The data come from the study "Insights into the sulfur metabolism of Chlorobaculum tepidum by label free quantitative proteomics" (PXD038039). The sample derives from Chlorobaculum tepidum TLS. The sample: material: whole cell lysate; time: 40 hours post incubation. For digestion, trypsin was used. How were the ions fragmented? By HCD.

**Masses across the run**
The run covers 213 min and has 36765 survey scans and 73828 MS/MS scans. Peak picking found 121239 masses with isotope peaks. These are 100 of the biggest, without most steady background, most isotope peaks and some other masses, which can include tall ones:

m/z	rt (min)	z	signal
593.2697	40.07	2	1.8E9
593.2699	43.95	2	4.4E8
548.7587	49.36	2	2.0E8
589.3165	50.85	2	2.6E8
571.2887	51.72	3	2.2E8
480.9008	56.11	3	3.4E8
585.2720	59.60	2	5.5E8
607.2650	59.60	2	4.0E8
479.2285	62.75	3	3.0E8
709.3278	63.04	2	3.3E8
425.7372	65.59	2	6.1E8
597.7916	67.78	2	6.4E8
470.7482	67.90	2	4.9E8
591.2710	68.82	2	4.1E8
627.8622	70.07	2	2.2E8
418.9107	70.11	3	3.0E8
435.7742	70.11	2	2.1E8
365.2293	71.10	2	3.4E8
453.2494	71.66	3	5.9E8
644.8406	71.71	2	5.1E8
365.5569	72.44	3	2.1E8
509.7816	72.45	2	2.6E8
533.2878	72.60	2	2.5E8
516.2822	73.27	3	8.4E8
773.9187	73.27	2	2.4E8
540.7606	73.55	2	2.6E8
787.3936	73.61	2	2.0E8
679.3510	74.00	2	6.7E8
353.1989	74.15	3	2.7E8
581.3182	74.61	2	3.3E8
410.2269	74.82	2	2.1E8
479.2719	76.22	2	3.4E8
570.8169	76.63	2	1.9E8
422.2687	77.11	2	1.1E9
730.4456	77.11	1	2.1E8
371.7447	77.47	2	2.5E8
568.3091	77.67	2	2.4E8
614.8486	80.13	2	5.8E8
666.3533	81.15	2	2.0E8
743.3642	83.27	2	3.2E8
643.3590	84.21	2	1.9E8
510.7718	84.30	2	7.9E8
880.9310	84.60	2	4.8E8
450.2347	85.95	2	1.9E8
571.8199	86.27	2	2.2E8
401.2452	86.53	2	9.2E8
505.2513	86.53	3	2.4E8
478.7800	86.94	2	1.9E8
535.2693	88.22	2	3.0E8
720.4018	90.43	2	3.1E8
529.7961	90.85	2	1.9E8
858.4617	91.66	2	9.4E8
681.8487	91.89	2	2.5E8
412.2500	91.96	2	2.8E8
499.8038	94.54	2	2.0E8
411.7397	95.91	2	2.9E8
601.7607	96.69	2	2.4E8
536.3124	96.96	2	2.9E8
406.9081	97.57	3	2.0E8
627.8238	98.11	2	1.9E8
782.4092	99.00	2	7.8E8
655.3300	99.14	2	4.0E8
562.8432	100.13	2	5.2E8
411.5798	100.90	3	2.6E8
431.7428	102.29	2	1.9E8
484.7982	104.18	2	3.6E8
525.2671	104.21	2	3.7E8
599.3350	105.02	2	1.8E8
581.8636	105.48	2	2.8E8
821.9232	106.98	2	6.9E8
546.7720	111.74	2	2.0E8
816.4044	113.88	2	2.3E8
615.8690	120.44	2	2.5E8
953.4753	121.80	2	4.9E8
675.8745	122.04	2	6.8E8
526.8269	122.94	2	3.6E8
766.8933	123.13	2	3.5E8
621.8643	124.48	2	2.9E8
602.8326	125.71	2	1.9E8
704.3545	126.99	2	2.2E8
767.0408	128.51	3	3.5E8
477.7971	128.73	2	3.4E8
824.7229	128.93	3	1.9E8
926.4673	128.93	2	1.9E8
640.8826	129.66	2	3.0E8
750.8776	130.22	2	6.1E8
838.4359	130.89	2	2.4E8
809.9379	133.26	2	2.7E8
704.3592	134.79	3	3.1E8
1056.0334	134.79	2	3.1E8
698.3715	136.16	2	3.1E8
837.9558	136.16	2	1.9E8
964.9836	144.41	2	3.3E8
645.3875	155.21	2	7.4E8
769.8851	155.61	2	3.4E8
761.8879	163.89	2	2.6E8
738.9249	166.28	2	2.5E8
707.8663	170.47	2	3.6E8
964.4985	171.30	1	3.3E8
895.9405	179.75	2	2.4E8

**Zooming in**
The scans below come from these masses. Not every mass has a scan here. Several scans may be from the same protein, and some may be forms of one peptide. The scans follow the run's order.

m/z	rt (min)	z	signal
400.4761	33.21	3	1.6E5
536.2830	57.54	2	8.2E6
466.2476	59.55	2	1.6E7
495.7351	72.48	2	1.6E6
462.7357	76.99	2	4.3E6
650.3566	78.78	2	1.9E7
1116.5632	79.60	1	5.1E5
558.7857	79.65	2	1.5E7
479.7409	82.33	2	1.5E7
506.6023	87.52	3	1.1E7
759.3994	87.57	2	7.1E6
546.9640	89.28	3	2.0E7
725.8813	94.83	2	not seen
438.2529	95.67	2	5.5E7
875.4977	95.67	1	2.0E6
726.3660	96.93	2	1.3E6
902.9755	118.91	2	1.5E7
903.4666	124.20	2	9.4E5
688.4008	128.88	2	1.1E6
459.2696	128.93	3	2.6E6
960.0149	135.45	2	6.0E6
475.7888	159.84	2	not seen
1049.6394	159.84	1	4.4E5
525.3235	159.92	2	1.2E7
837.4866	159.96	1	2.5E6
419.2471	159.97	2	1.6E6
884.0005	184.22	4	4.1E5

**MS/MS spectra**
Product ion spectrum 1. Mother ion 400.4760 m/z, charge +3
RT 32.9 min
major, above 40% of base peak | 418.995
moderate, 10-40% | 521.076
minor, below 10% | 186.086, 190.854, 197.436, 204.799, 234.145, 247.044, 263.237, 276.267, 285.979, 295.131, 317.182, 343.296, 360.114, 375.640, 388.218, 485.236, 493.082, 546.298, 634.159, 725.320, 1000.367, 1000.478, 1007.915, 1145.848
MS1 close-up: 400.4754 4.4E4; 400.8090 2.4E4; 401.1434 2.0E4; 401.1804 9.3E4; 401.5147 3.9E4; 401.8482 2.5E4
Peak annotations: -
Candidates: unknown

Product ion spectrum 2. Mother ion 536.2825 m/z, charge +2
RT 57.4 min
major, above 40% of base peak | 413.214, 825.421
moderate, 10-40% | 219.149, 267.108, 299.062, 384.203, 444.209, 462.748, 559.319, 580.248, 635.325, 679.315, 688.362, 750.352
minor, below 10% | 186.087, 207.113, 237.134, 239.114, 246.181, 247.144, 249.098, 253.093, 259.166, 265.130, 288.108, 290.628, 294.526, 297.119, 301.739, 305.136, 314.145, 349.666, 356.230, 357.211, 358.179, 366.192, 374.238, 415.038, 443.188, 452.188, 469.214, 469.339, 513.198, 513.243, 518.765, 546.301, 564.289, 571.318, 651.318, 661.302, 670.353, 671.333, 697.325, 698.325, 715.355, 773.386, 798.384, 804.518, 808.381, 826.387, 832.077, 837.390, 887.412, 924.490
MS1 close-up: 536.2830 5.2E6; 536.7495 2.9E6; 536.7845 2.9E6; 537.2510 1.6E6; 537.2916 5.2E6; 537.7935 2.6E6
Peak annotations: {"internal-GQ": 186.087, "a(2)": 219.149, "internal-VH": 237.134, "internal-HE-28": 239.114, "y(2)": 246.181, "b(2)": 247.144, "internal-HE-18": 249.098, "internal-HE": 267.108, "internal-GQQ": 314.145, "b(6)^2+": 349.666, "y(3)-18": 356.230, "y(3)-17": 357.211, "b(3)-18": 366.192, "y(3)": 374.238, "b(3)": 384.203, "y(7)^2+": 413.214, "internal-EGQQ": 443.188, "internal-HEGQ": 452.188, "y(8)^2+": 462.748, "b(4)": 513.243, "y(5)": 559.319, "y(6)-18": 670.353, "y(6)-17": 671.333, "y(6)": 688.362, "b(6)": 698.325, "a(7)": 798.384, "b(7)-18": 808.381, "y(7)": 825.421, "b(7)": 826.387, "y(8)": 924.490}
Candidates:
- FVHEGQQVK: very strong, 99%

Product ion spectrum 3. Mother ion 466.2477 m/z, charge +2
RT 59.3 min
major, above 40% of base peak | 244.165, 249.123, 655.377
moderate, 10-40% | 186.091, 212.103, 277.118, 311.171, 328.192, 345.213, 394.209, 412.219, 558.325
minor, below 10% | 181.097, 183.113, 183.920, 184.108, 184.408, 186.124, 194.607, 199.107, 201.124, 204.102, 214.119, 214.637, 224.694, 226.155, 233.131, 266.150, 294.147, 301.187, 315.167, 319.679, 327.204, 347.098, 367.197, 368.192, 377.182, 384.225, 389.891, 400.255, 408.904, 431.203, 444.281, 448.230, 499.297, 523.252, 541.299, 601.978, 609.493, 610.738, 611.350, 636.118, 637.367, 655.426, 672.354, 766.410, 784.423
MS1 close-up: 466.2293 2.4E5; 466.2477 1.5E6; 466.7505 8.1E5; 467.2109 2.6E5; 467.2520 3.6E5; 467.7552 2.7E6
Peak annotations: {"internal-TP-18": 181.097, "internal-VT-18": 183.113, "internal-PN-28": 184.108, "internal-NV-28": 186.124, "internal-TP": 199.107, "internal-VT": 201.124, "internal-PN": 212.103, "internal-NV": 214.119, "y(2)-18": 226.155, "y(2)": 244.165, "a(2)": 249.123, "b(2)": 277.118, "internal-PNV": 311.171, "internal-NVT": 315.167, "y(6)-17^2+": 319.679, "y(3)-18": 327.204, "y(6)^2+": 328.192, "y(3)": 345.213, "internal-PNVT": 412.219, "y(4)": 444.281, "y(5)-17": 541.299, "y(5)": 558.325, "y(6)-18": 637.367, "y(6)": 655.377, "y(7)-18": 766.410, "y(7)": 784.423}
Candidates:
- FEPNVTPK: very strong, 99%

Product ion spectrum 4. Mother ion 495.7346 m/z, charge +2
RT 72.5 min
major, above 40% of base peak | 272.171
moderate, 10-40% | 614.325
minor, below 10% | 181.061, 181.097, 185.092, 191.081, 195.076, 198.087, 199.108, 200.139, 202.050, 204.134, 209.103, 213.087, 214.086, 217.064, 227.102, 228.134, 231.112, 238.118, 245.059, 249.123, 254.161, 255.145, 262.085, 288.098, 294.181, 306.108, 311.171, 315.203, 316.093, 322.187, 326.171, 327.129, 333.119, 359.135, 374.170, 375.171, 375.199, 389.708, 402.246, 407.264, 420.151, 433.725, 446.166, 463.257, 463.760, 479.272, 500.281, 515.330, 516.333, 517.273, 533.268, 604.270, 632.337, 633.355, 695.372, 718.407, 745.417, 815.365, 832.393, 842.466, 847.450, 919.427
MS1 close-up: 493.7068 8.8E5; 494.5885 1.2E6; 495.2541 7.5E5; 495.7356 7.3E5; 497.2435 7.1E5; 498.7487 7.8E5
Peak annotations: {"internal-DP-28": 185.092, "internal-NL-28": 200.139, "internal-DP": 213.087, "internal-NL": 228.134, "y(2)-18": 254.161, "y(2)-17": 255.145, "y(2)": 272.171, "internal-SW(+31.99)-18": 288.098, "internal-SW(+31.99)": 306.108, "internal-LDP": 326.171, "internal-W(+31.99)N": 333.119, "b(3)-18": 359.135, "internal-SW(+31.99)N": 420.151, "y(4)": 500.281, "b(5)": 604.270, "y(5)": 614.325, "y(6)-17": 815.365, "y(6)": 832.393, "y(7)": 919.427}
Candidates:
- ASW(+31.99)NLDPR: strong, 90%

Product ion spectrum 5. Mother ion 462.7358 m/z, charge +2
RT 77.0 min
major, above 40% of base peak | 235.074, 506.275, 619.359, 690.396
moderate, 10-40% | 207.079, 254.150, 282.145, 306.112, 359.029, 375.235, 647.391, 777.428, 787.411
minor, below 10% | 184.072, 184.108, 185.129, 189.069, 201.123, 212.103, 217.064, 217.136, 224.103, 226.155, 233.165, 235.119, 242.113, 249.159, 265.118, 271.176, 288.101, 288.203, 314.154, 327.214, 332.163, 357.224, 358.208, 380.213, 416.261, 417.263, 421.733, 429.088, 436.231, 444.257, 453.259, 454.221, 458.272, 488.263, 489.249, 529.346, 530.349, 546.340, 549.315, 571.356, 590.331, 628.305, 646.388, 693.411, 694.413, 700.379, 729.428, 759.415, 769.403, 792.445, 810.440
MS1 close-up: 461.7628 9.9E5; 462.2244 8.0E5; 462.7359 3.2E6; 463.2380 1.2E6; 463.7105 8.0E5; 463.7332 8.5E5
Peak annotations: {"internal-AI": 185.129, "internal-SI": 201.123, "a(2)": 207.079, "b(2)-18": 217.064, "b(2)": 235.074, "b(3)-64": 242.113, "y(2)-17": 271.176, "b(3)-18": 288.101, "y(2)": 288.203, "b(3)": 306.112, "internal-IMS-18": 314.154, "internal-IMS": 332.163, "y(3)-18": 357.224, "y(3)-17": 358.208, "y(3)": 375.235, "y(7)-18^2+": 380.213, "parent-17^2+": 454.221, "y(4)-18": 488.263, "y(4)-17": 489.249, "y(4)": 506.275, "y(5)": 619.359, "y(6)": 690.396, "y(7)-18": 759.415, "y(7)": 777.428}
Candidates:
- M(+15.99)SAIMSIR: very strong, 99%

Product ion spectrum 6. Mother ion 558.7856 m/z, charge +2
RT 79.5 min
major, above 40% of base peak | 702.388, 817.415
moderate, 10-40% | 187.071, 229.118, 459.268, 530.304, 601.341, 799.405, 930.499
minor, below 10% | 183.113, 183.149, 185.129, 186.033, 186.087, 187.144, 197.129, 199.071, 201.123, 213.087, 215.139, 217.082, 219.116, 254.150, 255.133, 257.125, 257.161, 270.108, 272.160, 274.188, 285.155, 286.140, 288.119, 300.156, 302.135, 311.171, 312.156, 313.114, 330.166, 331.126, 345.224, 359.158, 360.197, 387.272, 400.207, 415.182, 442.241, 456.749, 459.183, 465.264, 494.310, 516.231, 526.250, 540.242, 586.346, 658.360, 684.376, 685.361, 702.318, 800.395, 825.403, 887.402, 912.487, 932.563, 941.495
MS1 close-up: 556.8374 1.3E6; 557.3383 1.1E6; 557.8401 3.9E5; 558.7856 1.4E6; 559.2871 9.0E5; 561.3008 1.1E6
Peak annotations: {"internal-AL": 185.129, "internal-AN": 186.087, "b(2)": 187.071, "internal-DT-18": 199.071, "internal-LD-28": 201.123, "internal-DT": 217.082, "internal-LD": 229.118, "internal-AAN": 257.125, "y(2)-17": 257.161, "internal-DTA-18": 270.108, "a(3)": 272.160, "y(2)": 274.188, "internal-NAV": 285.155, "internal-DTA": 288.119, "b(3)": 300.156, "internal-LDT-18": 312.156, "internal-LDT": 330.166, "y(3)": 345.224, "internal-DTAA": 359.158, "y(8)-18^2+": 400.207, "b(4)": 415.182, "y(4)-17": 442.241, "y(9)-18^2+": 456.749, "y(4)": 459.268, "b(5)": 516.231, "y(5)": 530.304, "y(6)": 601.341, "y(7)-18": 684.376, "y(7)-17": 685.361, "y(7)": 702.388, "y(8)-18": 799.405, "y(8)-17": 800.395, "y(8)": 817.415, "y(9)-18": 912.487, "y(9)": 930.499}
Candidates:
- DALDTAANAVR: very strong, 99%

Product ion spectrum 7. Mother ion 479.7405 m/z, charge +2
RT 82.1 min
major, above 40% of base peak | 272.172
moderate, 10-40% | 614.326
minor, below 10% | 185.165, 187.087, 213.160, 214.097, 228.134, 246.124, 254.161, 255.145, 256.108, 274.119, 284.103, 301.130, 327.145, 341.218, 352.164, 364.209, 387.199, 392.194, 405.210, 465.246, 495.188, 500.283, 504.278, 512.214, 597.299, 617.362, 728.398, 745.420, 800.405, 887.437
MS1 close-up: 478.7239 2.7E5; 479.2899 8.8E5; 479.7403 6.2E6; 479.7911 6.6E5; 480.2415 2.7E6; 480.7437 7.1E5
Against scan 4, the neutral mass is about 31.99 Da lighter. The peaks in common include scan 4's y(2), y(4) and y(5). Moved by the same mass: that scan's y(6) to 800.405, y(7) to 887.437.
Peak annotations: {"internal-NL": 228.134, "internal-SW-28": 246.124, "y(2)-18": 254.161, "y(2)-17": 255.145, "internal-SW-18": 256.108, "y(2)": 272.172, "internal-SW": 274.119, "internal-WN": 301.130, "b(3)-18": 327.145, "y(3)": 387.199, "y(6)-17^2+": 392.194, "y(4)": 500.283, "y(5)-17": 597.299, "y(5)": 614.326, "y(6)": 800.405, "y(7)": 887.437}
Candidates:
- ASWNLDPR: very strong, 99%
Looks chimeric with: VIQLVTER, charge 2, m/z 479.29; its peaks: b(2) 213.160, b(3) 341.218, y(3) 405.210, y(4) 504.278, y(5) 617.362, y(6) 745.420

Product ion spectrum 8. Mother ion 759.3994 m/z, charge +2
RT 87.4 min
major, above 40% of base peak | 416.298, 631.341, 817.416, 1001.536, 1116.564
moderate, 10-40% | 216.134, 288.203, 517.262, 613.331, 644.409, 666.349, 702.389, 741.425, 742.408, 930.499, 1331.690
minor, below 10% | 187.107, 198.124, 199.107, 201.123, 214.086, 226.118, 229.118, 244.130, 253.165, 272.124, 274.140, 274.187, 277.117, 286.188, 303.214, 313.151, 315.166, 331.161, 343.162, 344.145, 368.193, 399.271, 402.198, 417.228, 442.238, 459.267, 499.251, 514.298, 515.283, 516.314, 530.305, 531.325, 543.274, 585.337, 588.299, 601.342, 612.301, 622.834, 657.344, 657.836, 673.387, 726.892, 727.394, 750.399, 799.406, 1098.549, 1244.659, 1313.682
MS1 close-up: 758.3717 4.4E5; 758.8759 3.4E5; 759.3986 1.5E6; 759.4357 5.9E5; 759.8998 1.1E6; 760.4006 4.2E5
Relative to scan 6, this peptide measures about 401.23 Da heavier. Recurring here: scan 6's y(2), y(4), y(5), y(6), y(7), y(8) and y(9). Moved by the same mass: that scan's b(2) to 588.299 (b(6) here).
Peak annotations: {"b(2)": 187.107, "internal-SK-18": 198.124, "internal-LD-28": 201.123, "internal-SK": 216.134, "internal-LD": 229.118, "internal-KD": 244.130, "b(3)": 274.140, "y(2)": 274.187, "internal-SKD-18": 313.151, "internal-KDA": 315.166, "internal-SKD": 331.161, "internal-SKDA": 402.198, "y(4)-17": 442.238, "y(4)": 459.267, "b(5)-18": 499.251, "b(5)": 517.262, "y(5)": 530.305, "b(6)": 588.299, "y(6)": 601.342, "y(12)^2+": 622.834, "y(13)-18^2+": 657.344, "y(13)-17^2+": 657.836, "y(13)^2+": 666.349, "y(7)": 702.389, "parent-18^2+": 750.399, "y(8)-18": 799.406, "y(8)": 817.416, "y(9)": 930.499, "y(10)": 1001.536, "y(11)-18": 1098.549, "y(11)": 1116.564, "y(12)": 1244.659, "y(13)-18": 1313.682, "y(13)": 1331.690}
Candidates:
- SVSKDALDTAANAVR: very strong, 99%

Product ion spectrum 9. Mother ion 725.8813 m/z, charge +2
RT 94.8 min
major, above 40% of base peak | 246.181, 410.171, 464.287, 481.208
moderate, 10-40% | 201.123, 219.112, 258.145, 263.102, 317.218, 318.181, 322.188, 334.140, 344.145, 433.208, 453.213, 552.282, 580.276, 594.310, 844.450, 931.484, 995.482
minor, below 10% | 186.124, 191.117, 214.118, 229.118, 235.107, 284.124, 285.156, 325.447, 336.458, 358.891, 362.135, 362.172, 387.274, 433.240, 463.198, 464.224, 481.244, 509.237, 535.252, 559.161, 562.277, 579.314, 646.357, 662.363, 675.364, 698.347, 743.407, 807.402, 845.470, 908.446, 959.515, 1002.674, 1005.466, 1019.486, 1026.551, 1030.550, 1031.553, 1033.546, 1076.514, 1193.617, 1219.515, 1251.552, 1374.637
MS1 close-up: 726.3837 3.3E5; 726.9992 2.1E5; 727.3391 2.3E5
Peak annotations: {"b(3)": 258.145, "y(4)": 433.240, "y(5)": 562.277, "y(6)": 675.364, "y(8)": 845.470, "y(9)": 959.515, "y(10)": 1030.550, "y(11)": 1193.617}
Candidates:
- SGIYANGIIESAQK: strong, 90%
Looks chimeric with: LDDISTSGM(+15.99)ELVR, charge 2, m/z 726.36; its peaks: b(2) 229.118, b(3) 344.145, y(3) 387.274, y(7) 807.402, y(8) 908.446, y(9) 995.482

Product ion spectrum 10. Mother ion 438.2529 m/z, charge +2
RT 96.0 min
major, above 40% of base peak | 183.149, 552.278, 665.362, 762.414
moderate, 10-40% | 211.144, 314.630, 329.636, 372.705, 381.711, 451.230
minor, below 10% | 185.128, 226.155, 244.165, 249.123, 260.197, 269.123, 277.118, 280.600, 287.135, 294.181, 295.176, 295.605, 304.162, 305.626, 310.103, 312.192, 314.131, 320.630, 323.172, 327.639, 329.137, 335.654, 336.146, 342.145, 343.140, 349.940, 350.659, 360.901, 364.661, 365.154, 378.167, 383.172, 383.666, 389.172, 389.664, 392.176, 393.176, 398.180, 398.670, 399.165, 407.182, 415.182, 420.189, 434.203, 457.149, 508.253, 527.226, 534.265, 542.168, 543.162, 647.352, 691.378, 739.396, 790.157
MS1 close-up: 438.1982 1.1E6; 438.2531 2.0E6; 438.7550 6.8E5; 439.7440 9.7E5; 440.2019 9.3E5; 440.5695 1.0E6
Peak annotations: {"a(2)": 183.149, "b(2)": 211.144, "internal-TF": 249.123, "internal-FE": 277.118, "y(2)-17": 287.135, "internal-PLT-18": 294.181, "y(2)": 304.162, "internal-PLT": 312.192, "y(6)-18^2+": 372.705, "internal-TFE": 378.167, "y(6)^2+": 381.711, "y(3)-17": 434.203, "y(3)": 451.230, "y(4)-18": 534.265, "y(4)": 552.278, "y(5)-18": 647.352, "y(5)": 665.362, "y(6)": 762.414}
Candidates:
- IPLTFER: very strong, 99%

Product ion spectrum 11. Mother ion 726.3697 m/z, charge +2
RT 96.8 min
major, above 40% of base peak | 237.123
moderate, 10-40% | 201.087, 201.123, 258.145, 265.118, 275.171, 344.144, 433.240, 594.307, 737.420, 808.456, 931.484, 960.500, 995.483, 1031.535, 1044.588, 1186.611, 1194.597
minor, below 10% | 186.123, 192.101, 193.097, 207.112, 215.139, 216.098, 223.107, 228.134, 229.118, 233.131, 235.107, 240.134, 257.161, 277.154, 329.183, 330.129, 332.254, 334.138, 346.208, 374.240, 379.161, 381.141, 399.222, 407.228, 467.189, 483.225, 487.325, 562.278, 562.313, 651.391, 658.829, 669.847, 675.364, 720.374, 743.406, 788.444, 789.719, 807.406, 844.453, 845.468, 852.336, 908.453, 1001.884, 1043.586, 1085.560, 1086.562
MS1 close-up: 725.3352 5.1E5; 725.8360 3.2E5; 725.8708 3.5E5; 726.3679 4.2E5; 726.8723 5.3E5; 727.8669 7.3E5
Relative to scan 9, the neutral mass is about 0.98 Da heavier. Shared peaks include scan 9's b(3), y(4), y(5), y(6) and y(8). Moved by the same mass: scan 9's y(9) to 960.500, y(10) to 1031.535, y(11) to 1194.597.
Peak annotations: {"b(3)-18": 240.134, "y(2)-18": 257.161, "b(3)": 258.145, "y(2)": 275.171, "y(3)-17": 329.183, "y(3)": 346.208, "internal-N(+0.98)GII": 399.222, "y(4)": 433.240, "y(5)": 562.278, "y(6)": 675.364, "y(7)": 788.444, "y(8)": 845.468, "y(9)": 960.500, "y(10)": 1031.535, "y(11)": 1194.597}
Candidates:
- SGIYAN(+0.98)GIIESAQK: very strong, 99%

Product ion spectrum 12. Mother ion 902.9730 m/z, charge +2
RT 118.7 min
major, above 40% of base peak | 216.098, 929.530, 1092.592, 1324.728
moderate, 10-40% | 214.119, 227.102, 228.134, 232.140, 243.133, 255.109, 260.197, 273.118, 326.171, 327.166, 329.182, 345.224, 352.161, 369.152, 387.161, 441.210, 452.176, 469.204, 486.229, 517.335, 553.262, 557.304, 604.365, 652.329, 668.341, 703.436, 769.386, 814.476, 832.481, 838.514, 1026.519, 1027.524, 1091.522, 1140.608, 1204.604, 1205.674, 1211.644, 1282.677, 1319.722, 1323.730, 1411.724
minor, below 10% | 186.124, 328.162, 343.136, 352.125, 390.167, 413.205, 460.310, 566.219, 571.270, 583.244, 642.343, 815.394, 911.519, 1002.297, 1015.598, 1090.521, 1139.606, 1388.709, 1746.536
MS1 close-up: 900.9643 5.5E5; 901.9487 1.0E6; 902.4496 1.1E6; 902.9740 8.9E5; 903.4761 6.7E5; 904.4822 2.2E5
Peak annotations: {"b(3)-18": 255.109, "y(2)": 260.197, "b(3)": 273.118, "internal-PEV": 326.171, "internal-NVN": 328.162, "b(4)-18": 369.152, "b(4)": 387.161, "internal-YPE": 390.167, "internal-PEVS": 413.205, "y(4)": 460.310, "b(5)-17": 469.204, "b(5)": 486.229, "y(5)": 517.335, "internal-PEVSGT": 571.270, "b(6)-17": 583.244, "y(6)": 604.365, "y(7)": 703.436, "y(8)": 832.481, "y(9)-18": 911.519, "y(9)": 929.530, "y(10)": 1092.592, "y(11)": 1205.674, "y(12)": 1319.722}
Candidates:
- NGTNVNIYPEVSGTVLK: very strong, 99%
Looks chimeric with: SQIEAALGTVM(+15.99)EPDLGR, charge 2, m/z 901.95; its peaks: b(2) 216.098, y(2) 232.140, b(3) 329.182, y(3) 345.224, y(5) 557.304, y(10) 1090.521

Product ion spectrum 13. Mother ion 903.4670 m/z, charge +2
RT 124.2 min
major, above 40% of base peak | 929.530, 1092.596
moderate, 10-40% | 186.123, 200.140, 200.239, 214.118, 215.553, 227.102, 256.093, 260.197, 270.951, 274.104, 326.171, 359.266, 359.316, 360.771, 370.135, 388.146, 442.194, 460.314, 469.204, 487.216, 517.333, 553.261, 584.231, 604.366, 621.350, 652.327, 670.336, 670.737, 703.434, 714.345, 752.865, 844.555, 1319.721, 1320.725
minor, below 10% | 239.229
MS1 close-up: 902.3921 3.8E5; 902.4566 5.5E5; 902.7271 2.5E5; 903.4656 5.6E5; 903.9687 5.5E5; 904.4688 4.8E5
Relative to scan 12, this peptide measures about 0.99 Da heavier. Recurring here: that scan's y(2), y(4), y(5), y(6), y(7), y(9), y(10) and y(12). Shifted by that mass: that scan's b(3) to 274.104, b(4) to 388.146, b(5) to 487.216.
Peak annotations: {"internal-NV-28": 186.123, "internal-NV": 214.118, "internal-PE": 227.102, "b(3)-18": 256.093, "y(2)": 260.197, "b(3)": 274.104, "internal-PEV": 326.171, "y(3)": 359.266, "b(4)-18": 370.135, "b(4)": 388.146, "y(4)": 460.314, "b(5)-18": 469.204, "b(5)": 487.216, "y(5)": 517.333, "b(6)-17": 584.231, "y(6)": 604.366, "y(7)": 703.434, "b(7)": 714.345, "y(9)": 929.530, "y(10)": 1092.596, "y(12)": 1319.721, "y(12) isotope": 1320.725}
Candidates:
- N(+0.98)GTNVNIYPEVSGTVLK: very strong, 98%

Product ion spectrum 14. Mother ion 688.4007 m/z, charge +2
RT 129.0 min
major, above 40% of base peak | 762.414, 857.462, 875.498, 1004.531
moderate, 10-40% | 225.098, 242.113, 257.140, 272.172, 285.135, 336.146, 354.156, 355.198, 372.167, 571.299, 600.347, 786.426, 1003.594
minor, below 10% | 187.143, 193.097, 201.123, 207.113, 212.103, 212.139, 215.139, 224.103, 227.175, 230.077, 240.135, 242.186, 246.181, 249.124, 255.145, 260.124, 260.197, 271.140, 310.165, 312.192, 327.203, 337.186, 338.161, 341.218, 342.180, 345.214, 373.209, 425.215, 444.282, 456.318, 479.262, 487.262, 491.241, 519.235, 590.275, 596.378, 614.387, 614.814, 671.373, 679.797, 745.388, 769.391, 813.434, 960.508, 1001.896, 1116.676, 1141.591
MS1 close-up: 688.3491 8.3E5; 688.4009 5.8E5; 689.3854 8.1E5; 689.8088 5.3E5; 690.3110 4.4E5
Peak annotations: {"b(3)-18": 242.113, "b(3)": 260.124, "internal-PLT": 312.192, "a(4)": 345.214, "b(4)-18": 355.198, "b(4)": 373.209, "internal-TTLK": 444.282, "internal-TLKI": 456.318, "b(6)-18": 596.378, "b(6)": 614.387, "y(6)-17": 745.388, "y(6)": 762.414, "y(7)": 875.498, "y(8)": 1003.594, "y(9)": 1116.676}
Candidates:
- GTTLKIPLTFER: strong, 90%

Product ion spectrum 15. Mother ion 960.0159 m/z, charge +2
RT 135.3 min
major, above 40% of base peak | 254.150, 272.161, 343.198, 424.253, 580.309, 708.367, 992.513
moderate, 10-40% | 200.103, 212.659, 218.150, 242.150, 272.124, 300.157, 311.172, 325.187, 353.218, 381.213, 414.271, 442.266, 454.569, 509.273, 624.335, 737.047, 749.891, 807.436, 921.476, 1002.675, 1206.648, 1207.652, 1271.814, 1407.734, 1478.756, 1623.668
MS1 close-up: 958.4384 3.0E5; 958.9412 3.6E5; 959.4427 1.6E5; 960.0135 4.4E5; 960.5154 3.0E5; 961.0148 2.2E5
Peak annotations: {"internal-QA": 200.103, "y(2)": 218.150, "internal-AVA": 242.150, "b(3)-18": 254.150, "internal-AEA": 272.124, "b(3)": 272.161, "internal-VAE": 300.157, "b(4)-18": 325.187, "b(4)": 343.198, "y(3)": 381.213, "a(5)": 414.271, "b(5)-18": 424.253, "b(5)": 442.266, "y(4)": 509.273, "y(5)": 580.309, "b(7)-18": 624.335, "y(6)": 708.367, "y(7)": 807.436, "y(8)": 921.476, "y(9)": 992.513, "y(11)": 1206.648, "y(11) isotope": 1207.652}
Candidates:
- ASIAVAEATLANVQAQYAK: very strong, 99%

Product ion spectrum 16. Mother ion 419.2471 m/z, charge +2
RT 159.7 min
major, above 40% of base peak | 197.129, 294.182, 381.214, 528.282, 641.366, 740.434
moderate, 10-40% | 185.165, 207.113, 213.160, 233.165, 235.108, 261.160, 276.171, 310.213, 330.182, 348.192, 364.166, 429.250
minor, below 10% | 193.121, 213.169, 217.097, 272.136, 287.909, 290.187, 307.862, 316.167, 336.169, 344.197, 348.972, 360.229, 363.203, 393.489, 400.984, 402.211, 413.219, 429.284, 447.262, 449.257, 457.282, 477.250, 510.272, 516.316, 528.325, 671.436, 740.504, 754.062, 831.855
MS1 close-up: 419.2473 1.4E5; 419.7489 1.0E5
Peak annotations: {"internal-VI-28": 185.165, "b(2)": 197.129, "internal-FS-28": 207.113, "internal-VI": 213.160, "internal-FS-18": 217.097, "internal-IF-28": 233.165, "internal-FS": 235.108, "internal-IF": 261.160, "y(2)-18": 276.171, "y(2)": 294.182, "b(3)": 310.213, "internal-IFS-18": 330.182, "internal-IFS": 348.192, "internal-VIF": 360.229, "y(3)-18": 363.203, "y(3)": 381.214, "a(4)": 429.284, "internal-VIFS": 447.262, "b(4)": 457.282, "y(4)-18": 510.272, "y(4)": 528.282, "y(5)": 641.366, "y(6)": 740.434}
Candidates:
- PVIFSFK: very strong, 99%

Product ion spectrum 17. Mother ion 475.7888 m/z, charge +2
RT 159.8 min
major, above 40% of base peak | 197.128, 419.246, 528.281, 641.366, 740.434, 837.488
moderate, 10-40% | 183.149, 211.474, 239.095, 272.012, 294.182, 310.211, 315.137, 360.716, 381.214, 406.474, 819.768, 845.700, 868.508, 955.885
Relative to scan 16, this peptide measures about 113.08 Da heavier. Recurring here: that scan's y(2), y(3), y(4), y(5) and y(6). Shifted by that mass: that scan's b(2) to 310.211 (b(3) here).
Peak annotations: {"a(2)": 183.149, "internal-PV": 197.128, "y(2)": 294.182, "b(3)": 310.211, "y(3)": 381.214, "y(7)^2+": 419.246, "y(4)": 528.281, "y(5)": 641.366, "y(6)": 740.434, "y(7)": 837.488}
Candidates:
- LPVIFSFK: very strong, 99%

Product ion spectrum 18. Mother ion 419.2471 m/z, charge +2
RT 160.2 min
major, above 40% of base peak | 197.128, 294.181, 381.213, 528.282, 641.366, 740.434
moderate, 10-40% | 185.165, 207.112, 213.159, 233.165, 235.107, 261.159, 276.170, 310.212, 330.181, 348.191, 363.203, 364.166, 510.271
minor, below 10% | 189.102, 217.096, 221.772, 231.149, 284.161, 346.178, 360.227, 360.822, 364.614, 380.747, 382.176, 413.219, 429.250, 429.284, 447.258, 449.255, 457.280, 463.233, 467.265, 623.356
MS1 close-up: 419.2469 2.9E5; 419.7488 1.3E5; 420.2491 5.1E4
Same precursor as scan 16. Shared peaks include that scan's b(2), b(3), b(4), y(2), y(3), y(4), y(5) and y(6).
Peak annotations: {"internal-VI-28": 185.165, "b(2)": 197.128, "internal-FS-28": 207.112, "internal-VI": 213.159, "internal-FS-18": 217.096, "internal-IF-28": 233.165, "internal-FS": 235.107, "internal-IF": 261.159, "y(2)-18": 276.170, "y(2)": 294.181, "b(3)": 310.212, "internal-IFS-18": 330.181, "internal-IFS": 348.191, "internal-VIF": 360.227, "y(3)-18": 363.203, "internal-FSF-18": 364.166, "y(3)": 381.213, "internal-FSF": 382.176, "a(4)": 429.284, "internal-VIFS": 447.258, "b(4)": 457.280, "y(4)-18": 510.271, "y(4)": 528.282, "y(5)-18": 623.356, "y(5)": 641.366, "y(6)": 740.434}
Candidates:
- PVIFSFK: very strong, 99%

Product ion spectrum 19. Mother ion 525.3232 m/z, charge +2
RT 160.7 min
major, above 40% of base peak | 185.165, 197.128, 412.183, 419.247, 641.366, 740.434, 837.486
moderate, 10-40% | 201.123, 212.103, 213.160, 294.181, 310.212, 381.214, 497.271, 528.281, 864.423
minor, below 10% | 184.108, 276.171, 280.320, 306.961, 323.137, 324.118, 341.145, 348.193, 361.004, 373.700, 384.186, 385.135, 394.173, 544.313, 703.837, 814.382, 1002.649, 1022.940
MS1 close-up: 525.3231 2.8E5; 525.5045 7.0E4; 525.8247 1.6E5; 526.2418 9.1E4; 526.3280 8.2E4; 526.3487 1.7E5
Against scan 17, this peptide measures about 99.07 Da heavier. Shared peaks include scan 17's y(2), y(3), y(4), y(5), y(6), y(7) and y(7)^2+.
Peak annotations: {"a(2)": 185.165, "internal-PV": 197.128, "b(2)": 213.160, "y(2)-18": 276.171, "y(2)": 294.181, "b(3)": 310.212, "internal-IFS": 348.193, "y(3)": 381.214, "y(7)^2+": 419.247, "y(4)": 528.281, "internal-PVIFS": 544.313, "y(5)": 641.366, "y(6)": 740.434, "y(7)": 837.486}
Candidates:
- VLPVIFSFK: very strong, 99%

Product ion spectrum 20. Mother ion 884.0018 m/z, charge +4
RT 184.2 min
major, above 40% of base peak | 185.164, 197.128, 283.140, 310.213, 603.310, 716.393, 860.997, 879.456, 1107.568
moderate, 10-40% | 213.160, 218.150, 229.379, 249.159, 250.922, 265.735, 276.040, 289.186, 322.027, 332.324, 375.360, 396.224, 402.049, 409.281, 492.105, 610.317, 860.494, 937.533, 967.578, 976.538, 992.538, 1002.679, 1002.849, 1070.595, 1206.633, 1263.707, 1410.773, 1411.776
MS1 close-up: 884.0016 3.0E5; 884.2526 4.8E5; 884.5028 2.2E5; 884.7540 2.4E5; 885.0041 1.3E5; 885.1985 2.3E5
Peak annotations: {"a(2)": 185.164, "internal-PV": 197.128, "b(2)": 213.160, "y(2)": 218.150, "internal-PAN": 283.140, "y(3)": 289.186, "b(3)": 310.213, "internal-PANL": 396.224, "b(4)": 409.281, "y(6)": 603.310, "internal-PGQLVD": 610.317, "y(7)": 716.393, "y(8)": 879.456, "y(9)": 992.538, "y(10)": 1107.568, "y(11)": 1206.633}
Candidates:
- VLPVIFSFKKPANLTLYPGQLVDIYIGEQAAK: strong, 90%

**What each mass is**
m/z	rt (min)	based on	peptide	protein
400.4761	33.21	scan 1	unknown	-
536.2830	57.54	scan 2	FVHEGQQVK	ABC-type export system, membrane fusion protein (Q8KEX9)
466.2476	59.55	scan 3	FEPNVTPK	ABC-type export system, membrane fusion protein (Q8KEX9)
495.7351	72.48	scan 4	ASW(+31.99)NLDPR	ABC-type export system, membrane fusion protein (Q8KEX9)
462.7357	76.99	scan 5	M(+15.99)SAIMSIR	ABC-type export system, membrane fusion protein (Q8KEX9)
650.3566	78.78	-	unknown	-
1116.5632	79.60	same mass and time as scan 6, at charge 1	DALDTAANAVR	ABC-type export system, membrane fusion protein (Q8KEX9)
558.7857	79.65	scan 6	DALDTAANAVR	ABC-type export system, membrane fusion protein (Q8KEX9)
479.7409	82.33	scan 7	ASWNLDPR	ABC-type export system, membrane fusion protein (Q8KEX9)
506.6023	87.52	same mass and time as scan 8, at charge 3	SVSKDALDTAANAVR	ABC-type export system, membrane fusion protein (Q8KEX9)
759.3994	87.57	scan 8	SVSKDALDTAANAVR	ABC-type export system, membrane fusion protein (Q8KEX9)
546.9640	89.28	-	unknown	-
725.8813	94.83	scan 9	SGIYANGIIESAQK	ABC-type export system, membrane fusion protein (Q8KEX9)
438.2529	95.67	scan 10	IPLTFER	ABC-type export system, membrane fusion protein (Q8KEX9)
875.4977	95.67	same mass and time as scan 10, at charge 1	IPLTFER	ABC-type export system, membrane fusion protein (Q8KEX9)
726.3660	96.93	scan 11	SGIYAN(+0.98)GIIESAQK	ABC-type export system, membrane fusion protein (Q8KEX9)
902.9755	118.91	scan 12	NGTNVNIYPEVSGTVLK	ABC-type export system, membrane fusion protein (Q8KEX9)
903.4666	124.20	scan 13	N(+0.98)GTNVNIYPEVSGTVLK	ABC-type export system, membrane fusion protein (Q8KEX9)
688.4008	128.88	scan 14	GTTLKIPLTFER	ABC-type export system, membrane fusion protein (Q8KEX9)
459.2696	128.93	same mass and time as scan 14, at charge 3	GTTLKIPLTFER	ABC-type export system, membrane fusion protein (Q8KEX9)
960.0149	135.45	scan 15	ASIAVAEATLANVQAQYAK	ABC-type export system, membrane fusion protein (Q8KEX9)
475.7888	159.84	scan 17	LPVIFSFK	ABC-type export system, membrane fusion protein (Q8KEX9)
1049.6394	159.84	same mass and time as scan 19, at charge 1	VLPVIFSFK	ABC-type export system, membrane fusion protein (Q8KEX9)
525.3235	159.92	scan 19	VLPVIFSFK	ABC-type export system, membrane fusion protein (Q8KEX9)
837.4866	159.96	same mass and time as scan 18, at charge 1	PVIFSFK	ABC-type export system, membrane fusion protein (Q8KEX9)
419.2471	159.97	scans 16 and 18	PVIFSFK	ABC-type export system, membrane fusion protein (Q8KEX9)
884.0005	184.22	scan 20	VLPVIFSFKKPANLTLYPGQLVDIYIGEQAAK	ABC-type export system, membrane fusion protein (Q8KEX9)

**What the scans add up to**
- Scans 2, 3, 4, 5, 6, 7, 8, 9, 10, 11, 12, 13, 14, 15, 16, 17, 18, 19 and 20: 15 peptides of ABC-type export system, membrane fusion protein (CT0553, Q8KEX9). These scans cover residues 44-74, 76-84, 106-124, 127-149, 239-266 and 281-312 of its 314 residues.